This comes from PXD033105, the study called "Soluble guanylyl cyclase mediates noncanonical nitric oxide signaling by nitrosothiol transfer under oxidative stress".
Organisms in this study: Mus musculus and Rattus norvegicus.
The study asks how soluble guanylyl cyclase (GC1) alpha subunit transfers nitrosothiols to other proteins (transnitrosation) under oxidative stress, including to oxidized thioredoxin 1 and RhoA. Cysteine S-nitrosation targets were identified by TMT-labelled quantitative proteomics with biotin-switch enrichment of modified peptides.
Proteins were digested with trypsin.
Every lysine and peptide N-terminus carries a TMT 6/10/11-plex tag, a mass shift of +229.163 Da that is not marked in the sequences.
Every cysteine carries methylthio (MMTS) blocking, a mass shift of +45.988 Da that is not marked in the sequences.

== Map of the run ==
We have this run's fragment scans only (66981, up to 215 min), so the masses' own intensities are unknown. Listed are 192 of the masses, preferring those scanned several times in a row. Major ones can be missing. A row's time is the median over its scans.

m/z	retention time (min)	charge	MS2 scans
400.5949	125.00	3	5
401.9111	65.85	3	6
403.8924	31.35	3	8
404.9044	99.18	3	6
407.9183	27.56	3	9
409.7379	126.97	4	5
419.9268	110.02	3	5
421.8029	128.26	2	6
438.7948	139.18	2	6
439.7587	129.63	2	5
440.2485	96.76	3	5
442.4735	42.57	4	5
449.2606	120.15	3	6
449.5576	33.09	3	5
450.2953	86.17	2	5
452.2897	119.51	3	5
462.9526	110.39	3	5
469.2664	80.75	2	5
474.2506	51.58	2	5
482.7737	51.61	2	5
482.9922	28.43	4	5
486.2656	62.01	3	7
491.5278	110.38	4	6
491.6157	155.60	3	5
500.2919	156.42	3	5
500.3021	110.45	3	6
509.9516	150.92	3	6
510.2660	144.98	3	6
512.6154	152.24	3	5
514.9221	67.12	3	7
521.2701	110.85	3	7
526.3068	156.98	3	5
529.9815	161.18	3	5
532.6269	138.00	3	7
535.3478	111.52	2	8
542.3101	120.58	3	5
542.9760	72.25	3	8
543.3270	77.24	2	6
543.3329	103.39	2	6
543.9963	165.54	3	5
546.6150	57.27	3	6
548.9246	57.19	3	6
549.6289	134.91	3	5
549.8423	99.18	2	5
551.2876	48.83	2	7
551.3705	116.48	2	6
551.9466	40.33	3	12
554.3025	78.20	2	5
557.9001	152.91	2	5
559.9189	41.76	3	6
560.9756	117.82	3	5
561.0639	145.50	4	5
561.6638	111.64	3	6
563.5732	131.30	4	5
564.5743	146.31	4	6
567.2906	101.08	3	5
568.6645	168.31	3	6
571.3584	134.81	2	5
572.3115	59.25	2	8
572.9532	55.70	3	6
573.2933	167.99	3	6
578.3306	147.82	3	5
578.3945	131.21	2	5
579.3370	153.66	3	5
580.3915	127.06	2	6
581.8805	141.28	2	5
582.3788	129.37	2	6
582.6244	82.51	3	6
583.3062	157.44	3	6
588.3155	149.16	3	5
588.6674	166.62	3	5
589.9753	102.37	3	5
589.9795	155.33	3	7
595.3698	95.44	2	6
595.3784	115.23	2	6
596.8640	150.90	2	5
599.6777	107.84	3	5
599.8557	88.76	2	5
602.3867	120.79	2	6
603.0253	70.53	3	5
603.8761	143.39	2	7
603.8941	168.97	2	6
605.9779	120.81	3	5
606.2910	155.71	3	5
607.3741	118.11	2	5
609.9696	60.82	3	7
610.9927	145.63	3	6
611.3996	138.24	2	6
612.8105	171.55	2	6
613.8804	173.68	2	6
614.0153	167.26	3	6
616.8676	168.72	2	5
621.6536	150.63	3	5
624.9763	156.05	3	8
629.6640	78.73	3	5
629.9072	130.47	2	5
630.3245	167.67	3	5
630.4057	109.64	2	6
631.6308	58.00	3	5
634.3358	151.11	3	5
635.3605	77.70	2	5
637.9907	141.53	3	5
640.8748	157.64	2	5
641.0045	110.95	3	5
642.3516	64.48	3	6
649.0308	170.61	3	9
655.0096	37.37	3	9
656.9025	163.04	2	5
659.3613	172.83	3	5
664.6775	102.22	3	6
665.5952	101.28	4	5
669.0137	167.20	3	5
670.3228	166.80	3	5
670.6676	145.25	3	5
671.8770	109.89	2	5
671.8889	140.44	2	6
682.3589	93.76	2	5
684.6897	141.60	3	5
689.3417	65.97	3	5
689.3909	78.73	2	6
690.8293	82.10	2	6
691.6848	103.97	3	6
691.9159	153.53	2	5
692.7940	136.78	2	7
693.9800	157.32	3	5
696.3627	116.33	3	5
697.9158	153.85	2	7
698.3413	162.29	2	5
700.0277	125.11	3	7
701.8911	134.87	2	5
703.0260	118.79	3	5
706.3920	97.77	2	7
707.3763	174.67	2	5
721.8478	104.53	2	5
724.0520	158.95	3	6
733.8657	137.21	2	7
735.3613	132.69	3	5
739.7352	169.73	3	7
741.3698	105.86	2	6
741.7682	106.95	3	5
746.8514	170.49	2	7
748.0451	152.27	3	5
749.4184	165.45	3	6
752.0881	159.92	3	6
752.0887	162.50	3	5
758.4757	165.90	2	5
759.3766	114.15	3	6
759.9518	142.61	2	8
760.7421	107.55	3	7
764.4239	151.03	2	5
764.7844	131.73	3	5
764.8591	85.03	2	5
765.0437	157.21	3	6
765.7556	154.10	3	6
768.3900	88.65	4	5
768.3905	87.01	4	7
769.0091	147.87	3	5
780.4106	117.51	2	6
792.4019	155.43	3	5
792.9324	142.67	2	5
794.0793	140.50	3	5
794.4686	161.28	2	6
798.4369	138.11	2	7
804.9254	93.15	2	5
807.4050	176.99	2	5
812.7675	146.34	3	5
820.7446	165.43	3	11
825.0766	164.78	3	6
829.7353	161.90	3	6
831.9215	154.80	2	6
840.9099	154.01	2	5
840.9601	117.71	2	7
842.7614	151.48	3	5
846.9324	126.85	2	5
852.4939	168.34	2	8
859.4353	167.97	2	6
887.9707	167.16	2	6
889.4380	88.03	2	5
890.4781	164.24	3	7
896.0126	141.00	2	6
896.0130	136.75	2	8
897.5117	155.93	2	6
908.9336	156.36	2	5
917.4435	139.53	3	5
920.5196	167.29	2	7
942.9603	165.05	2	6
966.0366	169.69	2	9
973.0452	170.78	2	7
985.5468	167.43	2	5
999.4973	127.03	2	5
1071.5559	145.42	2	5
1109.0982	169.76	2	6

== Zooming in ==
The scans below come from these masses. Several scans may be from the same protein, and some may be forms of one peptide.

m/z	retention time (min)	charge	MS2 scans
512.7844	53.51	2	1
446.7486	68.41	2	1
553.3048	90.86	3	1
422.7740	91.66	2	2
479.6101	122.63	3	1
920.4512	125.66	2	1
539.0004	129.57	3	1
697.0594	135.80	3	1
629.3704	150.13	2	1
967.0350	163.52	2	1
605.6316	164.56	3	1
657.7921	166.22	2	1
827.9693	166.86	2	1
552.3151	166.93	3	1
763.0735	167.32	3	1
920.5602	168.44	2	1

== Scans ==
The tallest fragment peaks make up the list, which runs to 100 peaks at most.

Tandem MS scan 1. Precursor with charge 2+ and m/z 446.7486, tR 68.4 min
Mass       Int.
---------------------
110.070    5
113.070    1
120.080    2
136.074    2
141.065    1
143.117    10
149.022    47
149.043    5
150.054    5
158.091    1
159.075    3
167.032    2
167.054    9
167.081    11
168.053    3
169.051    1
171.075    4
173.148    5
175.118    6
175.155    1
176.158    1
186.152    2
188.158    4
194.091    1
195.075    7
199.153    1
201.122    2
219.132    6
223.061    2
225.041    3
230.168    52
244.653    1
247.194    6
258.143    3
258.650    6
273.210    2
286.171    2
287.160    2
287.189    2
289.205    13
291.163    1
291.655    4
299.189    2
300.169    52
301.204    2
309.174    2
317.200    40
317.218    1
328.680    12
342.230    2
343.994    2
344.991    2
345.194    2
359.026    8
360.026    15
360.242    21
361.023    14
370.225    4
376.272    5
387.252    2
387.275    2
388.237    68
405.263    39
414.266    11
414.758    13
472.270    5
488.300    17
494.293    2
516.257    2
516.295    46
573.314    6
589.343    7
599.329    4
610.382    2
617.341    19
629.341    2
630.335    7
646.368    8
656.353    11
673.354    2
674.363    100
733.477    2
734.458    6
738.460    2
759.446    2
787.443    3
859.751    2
Top candidate: SAQTGLS - 99%
Ion assignments:
* 219.132 = y2
* 317.200 = b1
* 388.237 = b2
* 516.295 = b3
* 617.341 = b4
* 674.363 = b5
* 787.443 = b6
* 201.122 = y2-H2O
* 258.143 = y3-H2O
* 370.225 = b2-H2O
* 599.329 = b4-H2O
* 656.353 = b5-H2O
* 289.205 = a1
* 360.242 = a2
* 488.300 = a3
* 589.343 = a4
* 646.368 = a5
* 759.446 = a6
* 141.065 = int(TG-H2O)
* 159.075 = int(TG)
* 230.168 = whole tag

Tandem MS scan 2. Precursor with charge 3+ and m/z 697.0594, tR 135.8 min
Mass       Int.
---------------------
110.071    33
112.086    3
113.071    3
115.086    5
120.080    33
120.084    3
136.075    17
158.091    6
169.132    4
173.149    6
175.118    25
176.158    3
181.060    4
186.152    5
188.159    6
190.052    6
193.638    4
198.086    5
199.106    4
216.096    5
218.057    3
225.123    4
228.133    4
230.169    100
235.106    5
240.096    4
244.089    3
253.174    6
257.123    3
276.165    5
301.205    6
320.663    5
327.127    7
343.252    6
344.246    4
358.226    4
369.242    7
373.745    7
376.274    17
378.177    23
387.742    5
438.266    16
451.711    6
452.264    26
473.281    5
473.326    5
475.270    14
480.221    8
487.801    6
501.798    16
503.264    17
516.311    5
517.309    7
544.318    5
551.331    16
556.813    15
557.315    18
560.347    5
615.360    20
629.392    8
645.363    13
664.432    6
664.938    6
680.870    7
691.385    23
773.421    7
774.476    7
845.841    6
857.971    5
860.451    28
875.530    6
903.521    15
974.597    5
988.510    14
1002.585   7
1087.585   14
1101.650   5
Top candidate: RFIQEVVQSQQAAVTR - 99%
Ion assignments:
* 175.118 = y1
* 276.165 = y2
* 517.309 = y5
* 645.363 = y6
* 773.421 = y7
* 860.451 = y8
* 988.510 = y9
* 1087.585 = y10
* 193.638 = b1++
* 774.476 = b4
* 387.742 = b4++
* 903.521 = b5
* 452.264 = b5++
* 1002.585 = b6
* 501.798 = b6++
* 1101.650 = b7
* 551.331 = b7++
* 615.360 = b8++
* 857.971 = b13++
* 158.091 = y1-NH3
* 516.311 = b2-NH3
* 629.392 = b3-NH3
* 875.530 = a5
* 974.597 = a6
* 691.385 = parent-NH3+++
* 112.086 = R-NH3 immonium
* 120.080 = F immonium
* 230.169 = whole tag

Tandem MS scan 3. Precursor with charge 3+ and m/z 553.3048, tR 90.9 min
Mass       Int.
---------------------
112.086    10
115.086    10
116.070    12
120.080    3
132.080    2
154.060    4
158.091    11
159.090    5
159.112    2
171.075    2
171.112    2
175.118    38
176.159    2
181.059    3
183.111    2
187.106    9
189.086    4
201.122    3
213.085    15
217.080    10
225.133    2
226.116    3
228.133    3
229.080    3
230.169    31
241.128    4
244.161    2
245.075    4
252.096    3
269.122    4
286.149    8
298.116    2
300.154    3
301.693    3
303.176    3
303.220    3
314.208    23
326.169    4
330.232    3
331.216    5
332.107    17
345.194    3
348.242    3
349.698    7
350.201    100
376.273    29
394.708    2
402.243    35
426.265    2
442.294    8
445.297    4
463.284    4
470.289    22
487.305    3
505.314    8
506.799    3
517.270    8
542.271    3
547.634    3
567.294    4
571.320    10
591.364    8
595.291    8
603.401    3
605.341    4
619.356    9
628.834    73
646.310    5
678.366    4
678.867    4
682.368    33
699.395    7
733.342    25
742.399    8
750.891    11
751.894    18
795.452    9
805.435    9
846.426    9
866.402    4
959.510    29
Top candidate: TRPDLISEDVQR - 99%
Ion assignments:
* 175.118 = y1
* 303.176 = y2
* 402.243 = y3
* 517.270 = y4
* 646.310 = y5
* 733.342 = y6
* 846.426 = y7
* 959.510 = y8
* 331.216 = b1
* 244.161 = b2++
* 699.395 = b4
* 350.201 = b4++
* 463.284 = b6++
* 506.799 = b7++
* 571.320 = b8++
* 628.834 = b9++
* 678.366 = b10++
* 742.399 = b11++
* 158.091 = y1-NH3
* 286.149 = y2-NH3
* 470.289 = b2-NH3
* 682.368 = b4-NH3
* 795.452 = b5-NH3
* 303.220 = a1
* 183.111 = int(IS-H2O)
* 189.086 = int(SE-CO)
* 201.122 = int(IS)
* 213.085 = int(PD)
* 217.080 = int(SE)
* 228.133 = int(VQ)
* 245.075 = int(ED)
* 314.208 = int(LIS)
* 326.169 = int(PDL)
* 332.107 = int(SED)
* 112.086 = R-NH3 immonium
* 230.169 = whole tag
* 678.867 = b10++ iso1

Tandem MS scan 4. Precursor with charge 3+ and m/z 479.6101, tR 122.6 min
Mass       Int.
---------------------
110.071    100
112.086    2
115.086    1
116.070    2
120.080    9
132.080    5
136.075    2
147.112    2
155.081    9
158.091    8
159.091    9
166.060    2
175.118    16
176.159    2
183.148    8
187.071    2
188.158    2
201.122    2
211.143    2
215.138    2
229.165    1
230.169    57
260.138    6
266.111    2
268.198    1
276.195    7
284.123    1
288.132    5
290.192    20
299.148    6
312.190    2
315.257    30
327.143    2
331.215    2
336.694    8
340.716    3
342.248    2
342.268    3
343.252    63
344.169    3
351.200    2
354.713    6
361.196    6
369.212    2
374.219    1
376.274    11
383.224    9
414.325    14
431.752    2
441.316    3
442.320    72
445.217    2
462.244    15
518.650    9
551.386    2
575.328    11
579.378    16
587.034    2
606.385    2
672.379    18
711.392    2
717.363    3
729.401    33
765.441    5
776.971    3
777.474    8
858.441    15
Top candidate: LVHEGPLTWR - 99%
Ion assignments:
* 175.118 = y1
* 361.196 = y2
* 462.244 = y3
* 575.328 = y4
* 672.379 = y5
* 336.694 = y5++
* 729.401 = y6
* 858.441 = y7
* 343.252 = b1
* 442.320 = b2
* 579.378 = b3
* 290.192 = b3++
* 354.713 = b4++
* 765.441 = b5
* 383.224 = b5++
* 431.752 = b6++
* 158.091 = y1-NH3
* 344.169 = y2-NH3
* 445.217 = y3-NH3
* 711.392 = y6-H2O
* 374.219 = b5-H2O++
* 315.257 = a1
* 414.325 = a2
* 551.386 = a3
* 155.081 = int(GP)
* 183.148 = int(PL-CO)
* 187.071 = int(EG)
* 211.143 = int(PL)
* 215.138 = int(LT)
* 260.138 = int(TW-CO)
* 266.111 = int(EGP-H2O)
* 284.123 = int(EGP)
* 288.132 = int(TW)
* 312.190 = int(PLT)
* 369.212 = int(GPLT)
* 110.071 = H immonium
* 112.086 = R-NH3 immonium
* 159.091 = W immonium
* 230.169 = whole tag

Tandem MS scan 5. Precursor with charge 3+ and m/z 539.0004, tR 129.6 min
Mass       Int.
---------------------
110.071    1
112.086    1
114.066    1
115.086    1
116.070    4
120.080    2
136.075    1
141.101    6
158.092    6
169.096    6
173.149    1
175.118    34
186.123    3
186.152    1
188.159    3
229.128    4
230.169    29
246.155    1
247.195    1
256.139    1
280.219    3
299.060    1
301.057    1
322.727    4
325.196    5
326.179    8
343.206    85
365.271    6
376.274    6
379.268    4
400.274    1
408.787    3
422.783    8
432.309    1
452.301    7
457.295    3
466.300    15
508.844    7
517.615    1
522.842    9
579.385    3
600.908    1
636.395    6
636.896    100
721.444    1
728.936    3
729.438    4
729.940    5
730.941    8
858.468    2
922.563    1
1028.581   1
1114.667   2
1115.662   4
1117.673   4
Top candidate: KGLSSILDPAR - 99%
Ion assignments:
* 175.118 = y1
* 246.155 = y2
* 343.206 = y3
* 858.468 = y8
* 322.727 = b2++
* 379.268 = b3++
* 422.783 = b4++
* 466.300 = b5++
* 522.842 = b6++
* 579.385 = b7++
* 636.896 = b8++
* 158.092 = y1-NH3
* 229.128 = y2-NH3
* 325.196 = y3-H2O
* 326.179 = y3-NH3
* 457.295 = b5-H2O++
* 141.101 = int(PA-CO)
* 169.096 = int(PA)
* 112.086 = R-NH3 immonium
* 230.169 = whole tag

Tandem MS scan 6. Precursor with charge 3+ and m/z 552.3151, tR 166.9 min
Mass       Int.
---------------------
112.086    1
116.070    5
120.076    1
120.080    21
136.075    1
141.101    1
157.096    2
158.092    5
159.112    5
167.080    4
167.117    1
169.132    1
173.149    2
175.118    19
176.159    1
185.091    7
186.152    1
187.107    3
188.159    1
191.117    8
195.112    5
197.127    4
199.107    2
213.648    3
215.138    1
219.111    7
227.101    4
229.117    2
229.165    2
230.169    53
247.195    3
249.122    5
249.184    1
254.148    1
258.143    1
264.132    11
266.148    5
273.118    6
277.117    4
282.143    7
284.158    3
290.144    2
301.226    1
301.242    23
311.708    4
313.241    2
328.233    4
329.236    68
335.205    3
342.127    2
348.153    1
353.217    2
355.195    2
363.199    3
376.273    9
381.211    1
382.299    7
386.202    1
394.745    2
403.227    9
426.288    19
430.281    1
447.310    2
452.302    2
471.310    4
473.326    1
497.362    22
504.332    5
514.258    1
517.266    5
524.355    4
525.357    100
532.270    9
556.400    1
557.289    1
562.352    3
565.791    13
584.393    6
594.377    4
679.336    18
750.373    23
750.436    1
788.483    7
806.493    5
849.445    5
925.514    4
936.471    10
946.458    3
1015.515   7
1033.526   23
Top candidate: VPVPPSVAFELDR - 99%
Ion assignments:
* 175.118 = y1
* 290.144 = y2
* 403.227 = y3
* 532.270 = y4
* 679.336 = y5
* 750.373 = y6
* 849.445 = y7
* 936.471 = y8
* 1033.526 = y9
* 517.266 = y9++
* 565.791 = y10++
* 329.236 = b1
* 426.288 = b2
* 525.357 = b3
* 806.493 = b6
* 158.092 = y1-NH3
* 273.118 = y2-NH3
* 386.202 = y3-NH3
* 514.258 = y4-H2O
* 1015.515 = y9-H2O
* 788.483 = b6-H2O
* 301.242 = a1
* 497.362 = a3
* 157.096 = int(PS-CO)
* 159.112 = int(SV-CO)
* 167.080 = int(PS-H2O)
* 167.117 = int(PP-CO)
* 169.132 = int(PV-CO)
* 185.091 = int(PS)
* 187.107 = int(SV)
* 191.117 = int(AF-CO)
* 195.112 = int(PP)
* 197.127 = int(PV)
* 219.111 = int(AF)
* 229.117 = int(LD)
* 249.122 = int(FE-CO)
* 258.143 = int(SVA)
* 264.132 = int(PPS-H2O)
* 266.148 = int(PSV-H2O)
* 277.117 = int(FE)
* 282.143 = int(PPS)
* 284.158 = int(PSV)
* 348.153 = int(AFE)
* 355.195 = int(PSVA)
* 381.211 = int(VPPS)
* 112.086 = R-NH3 immonium
* 120.080 = F immonium
* 230.169 = whole tag

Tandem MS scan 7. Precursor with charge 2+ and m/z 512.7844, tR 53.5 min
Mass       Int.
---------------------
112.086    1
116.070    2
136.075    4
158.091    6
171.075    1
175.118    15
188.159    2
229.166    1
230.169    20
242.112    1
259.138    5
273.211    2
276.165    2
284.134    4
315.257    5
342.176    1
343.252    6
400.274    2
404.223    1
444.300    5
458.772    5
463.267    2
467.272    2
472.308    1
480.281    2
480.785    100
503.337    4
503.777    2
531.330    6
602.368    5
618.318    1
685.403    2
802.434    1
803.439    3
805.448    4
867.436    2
Top candidate: LTSAM(+15.99)TR - 99%
Ion assignments:
* 175.118 = y1
* 276.165 = y2
* 343.252 = b1
* 444.300 = b2
* 531.330 = b3
* 602.368 = b4
* 158.091 = y1-NH3
* 259.138 = y2-NH3
* 618.318 = y6-CH4SO
* 685.403 = b5-CH4SO
* 315.257 = a1
* 503.337 = a3
* 480.785 = parent-CH4SO++
* 503.777 = parent-H2O++
* 112.086 = R-NH3 immonium
* 230.169 = whole tag

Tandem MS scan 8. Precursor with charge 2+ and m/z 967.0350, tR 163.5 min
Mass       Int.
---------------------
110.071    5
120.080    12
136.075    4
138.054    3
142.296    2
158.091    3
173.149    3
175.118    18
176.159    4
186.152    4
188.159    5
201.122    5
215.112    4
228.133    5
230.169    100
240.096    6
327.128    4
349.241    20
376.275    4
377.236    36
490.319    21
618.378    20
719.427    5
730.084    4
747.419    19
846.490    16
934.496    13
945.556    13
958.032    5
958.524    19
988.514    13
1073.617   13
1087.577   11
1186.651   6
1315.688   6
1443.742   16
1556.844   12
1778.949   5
Relative to scan 2, the neutral mass is about 156.10 Da lighter. Shared peaks include that scan's y1, y9 and y10. Moved by the same mass: that scan's b4 to 618.378 (b3 here), b5 to 747.419 (b4 here), b6 to 846.490 (b5 here), b7 to 945.556 (b6 here).
Top candidate: FIQEVVQSQQAAVTR - 99%
Ion assignments:
* 175.118 = y1
* 988.514 = y9
* 1087.577 = y10
* 1186.651 = y11
* 1315.688 = y12
* 1443.742 = y13
* 1556.844 = y14
* 377.236 = b1
* 490.319 = b2
* 618.378 = b3
* 747.419 = b4
* 846.490 = b5
* 945.556 = b6
* 1073.617 = b7
* 158.091 = y1-NH3
* 349.241 = a1
* 719.427 = a4
* 958.032 = parent-H2O++
* 958.524 = parent-NH3++
* 201.122 = int(VT)
* 228.133 = int(VQ)
* 120.080 = F immonium
* 230.169 = whole tag

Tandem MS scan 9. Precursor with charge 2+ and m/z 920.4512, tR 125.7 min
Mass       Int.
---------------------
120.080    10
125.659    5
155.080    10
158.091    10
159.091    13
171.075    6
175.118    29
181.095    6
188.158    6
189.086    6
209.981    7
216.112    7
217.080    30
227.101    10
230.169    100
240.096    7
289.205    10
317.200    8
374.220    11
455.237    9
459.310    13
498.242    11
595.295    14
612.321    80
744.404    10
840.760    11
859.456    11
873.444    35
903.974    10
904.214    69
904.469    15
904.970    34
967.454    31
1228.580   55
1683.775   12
Top candidate: SGLEQEPEEPPGWR - 90%
Ion assignments:
* 175.118 = y1
* 612.321 = y5
* 967.454 = y8
* 317.200 = b1
* 374.220 = b2
* 744.404 = b5
* 873.444 = b6
* 1228.580 = b9
* 158.091 = y1-NH3
* 498.242 = y4-NH3
* 595.295 = y5-NH3
* 289.205 = a1
* 459.310 = a3
* 155.080 = int(PG)
* 227.101 = int(EP)
* 159.091 = W immonium
* 230.169 = whole tag

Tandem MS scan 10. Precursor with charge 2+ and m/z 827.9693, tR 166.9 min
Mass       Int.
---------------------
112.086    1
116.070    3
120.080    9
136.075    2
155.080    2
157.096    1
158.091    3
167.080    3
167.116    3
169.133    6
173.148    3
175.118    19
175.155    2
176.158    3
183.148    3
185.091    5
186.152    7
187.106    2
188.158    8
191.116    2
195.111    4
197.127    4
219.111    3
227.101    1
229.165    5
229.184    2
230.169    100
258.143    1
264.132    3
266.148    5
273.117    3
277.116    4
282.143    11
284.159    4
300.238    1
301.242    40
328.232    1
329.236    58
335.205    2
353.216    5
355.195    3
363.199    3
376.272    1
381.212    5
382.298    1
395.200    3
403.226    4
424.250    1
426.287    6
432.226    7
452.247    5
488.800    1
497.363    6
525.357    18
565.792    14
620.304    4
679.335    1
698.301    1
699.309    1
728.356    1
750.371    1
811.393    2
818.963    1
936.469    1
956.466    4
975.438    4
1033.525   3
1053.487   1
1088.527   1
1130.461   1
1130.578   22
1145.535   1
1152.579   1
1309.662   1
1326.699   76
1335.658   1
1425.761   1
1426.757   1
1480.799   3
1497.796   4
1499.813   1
Same neutral mass as scan 6, at another charge and at about the same time. Recurring here: that scan's b3, y1, y3, y5, y6, y8, y9 and y10++.
Top candidate: VPVPPSVAFELDR - 99%
Ion assignments:
* 175.118 = y1
* 403.226 = y3
* 679.335 = y5
* 750.371 = y6
* 936.469 = y8
* 1033.525 = y9
* 1130.578 = y10
* 565.792 = y10++
* 1326.699 = y12
* 329.236 = b1
* 426.287 = b2
* 525.357 = b3
* 1480.799 = b12
* 158.091 = y1-NH3
* 273.117 = y2-NH3
* 1309.662 = y12-NH3
* 301.242 = a1
* 497.363 = a3
* 818.963 = parent-H2O++
* 157.096 = int(PS-CO)
* 167.080 = int(PS-H2O)
* 167.116 = int(PP-CO)
* 169.133 = int(PV-CO)
* 185.091 = int(PS)
* 187.106 = int(SV)
* 191.116 = int(AF-CO)
* 195.111 = int(PP)
* 197.127 = int(PV)
* 219.111 = int(AF)
* 258.143 = int(SVA)
* 264.132 = int(PPS-H2O)
* 266.148 = int(PSV-H2O)
* 277.116 = int(FE)
* 282.143 = int(PPS)
* 284.159 = int(PSV)
* 355.195 = int(PSVA)
* 381.212 = int(VPPS)
* 452.247 = int(PPSVA)
* 112.086 = R-NH3 immonium
* 120.080 = F immonium
* 230.169 = whole tag

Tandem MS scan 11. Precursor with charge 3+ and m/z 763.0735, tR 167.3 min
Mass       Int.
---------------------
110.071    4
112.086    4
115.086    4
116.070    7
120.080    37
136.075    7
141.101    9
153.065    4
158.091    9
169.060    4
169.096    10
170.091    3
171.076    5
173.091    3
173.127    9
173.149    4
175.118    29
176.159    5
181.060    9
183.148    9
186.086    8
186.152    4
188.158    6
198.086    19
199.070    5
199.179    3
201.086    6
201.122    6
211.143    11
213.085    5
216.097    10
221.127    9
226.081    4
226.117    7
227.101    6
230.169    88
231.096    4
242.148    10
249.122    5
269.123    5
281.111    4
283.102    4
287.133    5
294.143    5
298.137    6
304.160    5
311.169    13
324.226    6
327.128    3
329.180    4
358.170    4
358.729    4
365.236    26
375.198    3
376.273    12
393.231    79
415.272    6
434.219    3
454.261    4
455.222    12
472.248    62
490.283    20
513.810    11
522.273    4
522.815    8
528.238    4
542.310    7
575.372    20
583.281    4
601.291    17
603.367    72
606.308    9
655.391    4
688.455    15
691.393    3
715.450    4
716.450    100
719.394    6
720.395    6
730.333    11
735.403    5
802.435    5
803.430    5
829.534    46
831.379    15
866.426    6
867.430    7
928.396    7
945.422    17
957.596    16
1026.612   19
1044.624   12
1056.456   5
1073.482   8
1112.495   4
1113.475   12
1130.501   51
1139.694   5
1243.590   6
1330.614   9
Top candidate: YPLLLQSIGQNTEEPAER - 99%
Ion assignments:
* 175.118 = y1
* 304.160 = y2
* 375.198 = y3
* 472.248 = y4
* 601.291 = y5
* 730.333 = y6
* 831.379 = y7
* 945.422 = y8
* 1073.482 = y9
* 1130.501 = y10
* 1243.590 = y11
* 1330.614 = y12
* 393.231 = b1
* 490.283 = b2
* 603.367 = b3
* 716.450 = b4
* 829.534 = b5
* 957.596 = b6
* 1044.624 = b7
* 158.091 = y1-NH3
* 287.133 = y2-NH3
* 358.170 = y3-NH3
* 455.222 = y4-NH3
* 583.281 = y5-H2O
* 928.396 = y8-NH3
* 1056.456 = y9-NH3
* 528.238 = y9-H2O++
* 1112.495 = y10-H2O
* 1113.475 = y10-NH3
* 1026.612 = b7-H2O
* 1139.694 = b8-H2O
* 365.236 = a1
* 575.372 = a3
* 688.455 = a4
* 141.101 = int(PA-CO)
* 169.096 = int(PA)
* 173.091 = int(AE-CO)
* 173.127 = int(SI-CO)
* 183.148 = int(PL-CO)
* 186.086 = int(GQ)
* 198.086 = int(QS-H2O)
* 201.086 = int(AE)
* 201.122 = int(SI)
* 211.143 = int(PL)
* 213.085 = int(TE-H2O)
* 216.097 = int(QS)
* 227.101 = int(EP)
* 231.096 = int(TE)
* 242.148 = int(LQ)
* 298.137 = int(EPA)
* 311.169 = int(LQS-H2O)
* 324.226 = int(PLL)
* 329.180 = int(LQS)
* 112.086 = R-NH3 immonium
* 136.075 = Y immonium
* 230.169 = whole tag

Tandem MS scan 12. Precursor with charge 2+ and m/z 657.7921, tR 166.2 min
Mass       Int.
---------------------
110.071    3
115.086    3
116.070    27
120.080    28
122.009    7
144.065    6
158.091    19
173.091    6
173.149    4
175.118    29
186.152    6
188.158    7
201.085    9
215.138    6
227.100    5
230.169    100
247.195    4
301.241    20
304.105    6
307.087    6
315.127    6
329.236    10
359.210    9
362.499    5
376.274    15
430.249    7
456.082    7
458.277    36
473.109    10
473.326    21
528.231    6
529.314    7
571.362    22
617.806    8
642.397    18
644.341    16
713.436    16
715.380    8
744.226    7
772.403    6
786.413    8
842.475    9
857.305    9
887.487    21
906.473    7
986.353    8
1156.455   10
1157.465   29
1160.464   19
Top candidate: VELAAECCR - 99%
Ion assignments:
* 175.118 = y1
* 473.109 = y3
* 744.226 = y6
* 857.305 = y7
* 986.353 = y8
* 329.236 = b1
* 458.277 = b2
* 571.362 = b3
* 642.397 = b4
* 713.436 = b5
* 842.475 = b6
* 158.091 = y1-NH3
* 307.087 = y2-NH3
* 456.082 = y3-NH3
* 301.241 = a1
* 230.169 = whole tag

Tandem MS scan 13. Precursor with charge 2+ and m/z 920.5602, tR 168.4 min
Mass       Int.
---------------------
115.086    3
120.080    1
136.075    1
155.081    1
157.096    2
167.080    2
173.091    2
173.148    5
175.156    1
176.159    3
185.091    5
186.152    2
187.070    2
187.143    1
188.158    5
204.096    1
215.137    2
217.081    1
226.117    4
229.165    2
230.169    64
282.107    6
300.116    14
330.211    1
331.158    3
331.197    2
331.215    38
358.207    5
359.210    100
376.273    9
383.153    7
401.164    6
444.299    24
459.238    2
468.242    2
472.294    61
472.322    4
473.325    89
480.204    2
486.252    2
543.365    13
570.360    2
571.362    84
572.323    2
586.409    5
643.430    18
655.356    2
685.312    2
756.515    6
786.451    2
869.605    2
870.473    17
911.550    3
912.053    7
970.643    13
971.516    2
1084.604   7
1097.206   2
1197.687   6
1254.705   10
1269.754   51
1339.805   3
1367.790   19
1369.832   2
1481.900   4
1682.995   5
Top candidate: ELVPSDTLLGLPK - 99%
Ion assignments:
* 376.273 = y1
* 473.325 = y2
* 586.409 = y3
* 643.430 = y4
* 756.515 = y5
* 869.605 = y6
* 970.643 = y7
* 1269.754 = y10
* 1481.900 = y12
* 359.210 = b1
* 472.294 = b2
* 571.362 = b3
* 870.473 = b6
* 971.516 = b7
* 1084.604 = b8
* 1197.687 = b9
* 1254.705 = b10
* 1367.790 = b11
* 331.215 = a1
* 444.299 = a2
* 543.365 = a3
* 911.550 = parent-H2O++
* 157.096 = int(PS-CO)
* 167.080 = int(PS-H2O)
* 185.091 = int(PS)
* 187.143 = int(TL-CO)
* 215.137 = int(TL)
* 217.081 = int(DT)
* 282.107 = int(PSD-H2O)
* 300.116 = int(PSD)
* 401.164 = int(PSDT)
* 230.169 = whole tag

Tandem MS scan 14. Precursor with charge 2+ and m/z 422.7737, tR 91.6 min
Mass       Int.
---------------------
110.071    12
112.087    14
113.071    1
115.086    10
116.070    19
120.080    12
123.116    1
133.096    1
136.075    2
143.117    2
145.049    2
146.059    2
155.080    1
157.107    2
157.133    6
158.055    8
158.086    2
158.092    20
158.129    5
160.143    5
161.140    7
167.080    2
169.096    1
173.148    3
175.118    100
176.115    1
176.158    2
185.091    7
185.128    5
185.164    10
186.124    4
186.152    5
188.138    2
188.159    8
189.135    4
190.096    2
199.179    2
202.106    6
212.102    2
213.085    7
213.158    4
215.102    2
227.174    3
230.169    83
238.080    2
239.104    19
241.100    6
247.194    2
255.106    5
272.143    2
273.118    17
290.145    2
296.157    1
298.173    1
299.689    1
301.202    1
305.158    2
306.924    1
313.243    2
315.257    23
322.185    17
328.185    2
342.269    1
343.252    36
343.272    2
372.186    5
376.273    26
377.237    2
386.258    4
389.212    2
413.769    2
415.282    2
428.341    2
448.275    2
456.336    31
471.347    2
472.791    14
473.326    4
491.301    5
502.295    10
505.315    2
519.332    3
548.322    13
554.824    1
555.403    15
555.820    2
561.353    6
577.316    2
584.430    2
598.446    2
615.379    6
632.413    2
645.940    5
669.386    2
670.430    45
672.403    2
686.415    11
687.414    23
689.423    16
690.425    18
Top candidate: unidentified

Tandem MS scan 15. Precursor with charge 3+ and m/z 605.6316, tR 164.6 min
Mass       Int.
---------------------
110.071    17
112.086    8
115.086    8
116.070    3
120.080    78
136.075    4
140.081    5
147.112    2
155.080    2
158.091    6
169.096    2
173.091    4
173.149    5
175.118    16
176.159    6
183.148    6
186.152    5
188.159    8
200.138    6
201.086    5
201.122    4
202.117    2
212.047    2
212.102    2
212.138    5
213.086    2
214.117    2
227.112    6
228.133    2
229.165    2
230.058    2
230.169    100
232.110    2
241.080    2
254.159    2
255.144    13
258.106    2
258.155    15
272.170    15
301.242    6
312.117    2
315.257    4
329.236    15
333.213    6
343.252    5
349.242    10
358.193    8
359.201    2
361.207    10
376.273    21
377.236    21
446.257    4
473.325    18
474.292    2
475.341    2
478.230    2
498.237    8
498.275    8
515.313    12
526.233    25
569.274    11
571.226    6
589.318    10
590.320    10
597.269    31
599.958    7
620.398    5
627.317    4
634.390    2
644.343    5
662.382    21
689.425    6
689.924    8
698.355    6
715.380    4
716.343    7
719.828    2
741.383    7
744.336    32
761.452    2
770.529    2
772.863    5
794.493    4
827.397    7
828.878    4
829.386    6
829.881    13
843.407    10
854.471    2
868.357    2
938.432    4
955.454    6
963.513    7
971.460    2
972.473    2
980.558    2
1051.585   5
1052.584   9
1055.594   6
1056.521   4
Top candidate: FCAFVQEAESRPR - 99%
Ion assignments:
* 175.118 = y1
* 272.170 = y2
* 258.155 = y4++
* 644.343 = y5
* 715.380 = y6
* 358.193 = y6++
* 972.473 = y8
* 719.828 = y12++
* 377.236 = b1
* 526.233 = b2
* 597.269 = b3
* 744.336 = b4
* 843.407 = b5
* 971.460 = b6
* 158.091 = y1-NH3
* 254.159 = y2-H2O
* 255.144 = y2-NH3
* 498.275 = y4-NH3
* 627.317 = y5-NH3
* 698.355 = y6-NH3
* 827.397 = y7-NH3
* 955.454 = y8-NH3
* 478.230 = y8-NH3++
* 349.242 = a1
* 498.237 = a2
* 569.274 = a3
* 716.343 = a4
* 599.958 = parent-NH3+++
* 173.091 = int(EA-CO)
* 200.138 = int(VQ-CO)
* 201.086 = int(EA)
* 228.133 = int(VQ)
* 258.106 = int(QE)
* 112.086 = R-NH3 immonium
* 120.080 = F immonium
* 230.169 = whole tag

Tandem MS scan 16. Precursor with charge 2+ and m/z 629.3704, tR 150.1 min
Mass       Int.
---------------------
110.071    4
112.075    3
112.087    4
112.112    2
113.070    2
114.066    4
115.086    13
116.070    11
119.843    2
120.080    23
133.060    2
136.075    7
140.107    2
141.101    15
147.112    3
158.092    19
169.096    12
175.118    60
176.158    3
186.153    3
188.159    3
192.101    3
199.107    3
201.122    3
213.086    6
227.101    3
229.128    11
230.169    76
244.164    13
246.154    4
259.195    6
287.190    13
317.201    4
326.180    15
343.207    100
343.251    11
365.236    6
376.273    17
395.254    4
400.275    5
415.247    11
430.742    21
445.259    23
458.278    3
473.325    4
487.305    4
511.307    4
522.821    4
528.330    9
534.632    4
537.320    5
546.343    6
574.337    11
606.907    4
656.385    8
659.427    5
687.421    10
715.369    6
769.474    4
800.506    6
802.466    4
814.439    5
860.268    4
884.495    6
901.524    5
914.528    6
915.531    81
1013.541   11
Relative to scan 5, the neutral mass is about 357.25 Da lighter. Recurring here: that scan's y1, y2 and y3.
Top candidate: GLSSILDPAR - 99%
Ion assignments:
* 175.118 = y1
* 246.154 = y2
* 343.207 = y3
* 287.190 = b1
* 400.275 = b2
* 487.305 = b3
* 574.337 = b4
* 687.421 = b5
* 800.506 = b6
* 915.531 = b7
* 158.092 = y1-NH3
* 229.128 = y2-NH3
* 326.180 = y3-NH3
* 259.195 = a1
* 546.343 = a4
* 659.427 = a5
* 141.101 = int(PA-CO)
* 169.096 = int(PA)
* 201.122 = int(LS)
* 213.086 = int(DP)
* 112.087 = R-NH3 immonium
* 230.169 = whole tag

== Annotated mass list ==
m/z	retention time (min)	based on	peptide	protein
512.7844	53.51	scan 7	LTSAM(+15.99)TR	Arhgef1
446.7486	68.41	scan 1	SAQTGLS	Arhgef1
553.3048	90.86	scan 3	TRPDLISEDVQR	Arhgef1
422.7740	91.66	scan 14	no label	-
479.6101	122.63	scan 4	LVHEGPLTWR	Arhgef1
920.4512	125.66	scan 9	SGLEQEPEEPPGWR	Arhgef1
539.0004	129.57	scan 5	KGLSSILDPAR	Arhgef1
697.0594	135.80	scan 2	RFIQEVVQSQQAAVTR	Arhgef1
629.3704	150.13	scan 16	GLSSILDPAR	Arhgef1
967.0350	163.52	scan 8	FIQEVVQSQQAAVTR	Arhgef1
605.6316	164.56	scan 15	FCAFVQEAESRPR	Arhgef1
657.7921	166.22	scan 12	VELAAECCR	Arhgef1
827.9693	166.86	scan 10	VPVPPSVAFELDR	Arhgef1
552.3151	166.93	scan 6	VPVPPSVAFELDR	Arhgef1
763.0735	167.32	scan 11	YPLLLQSIGQNTEEPAER	Arhgef1
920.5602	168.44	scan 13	ELVPSDTLLGLPK	Arhgef1

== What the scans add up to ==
- Scans 1, 2, 3, 4, 5, 6, 7, 8, 9, 10, 11, 12, 13, 15 and 16: 14 peptides of Rho guanine nucleotide exchange factor 1 (Arhgef1, Q9Z1I6, Rattus norvegicus). These scans cover residues 110-150, 261-271, 384-410, 534-546, 566-583, 586-594, 646-655, 708-714 and 913-919 of its 919 residues.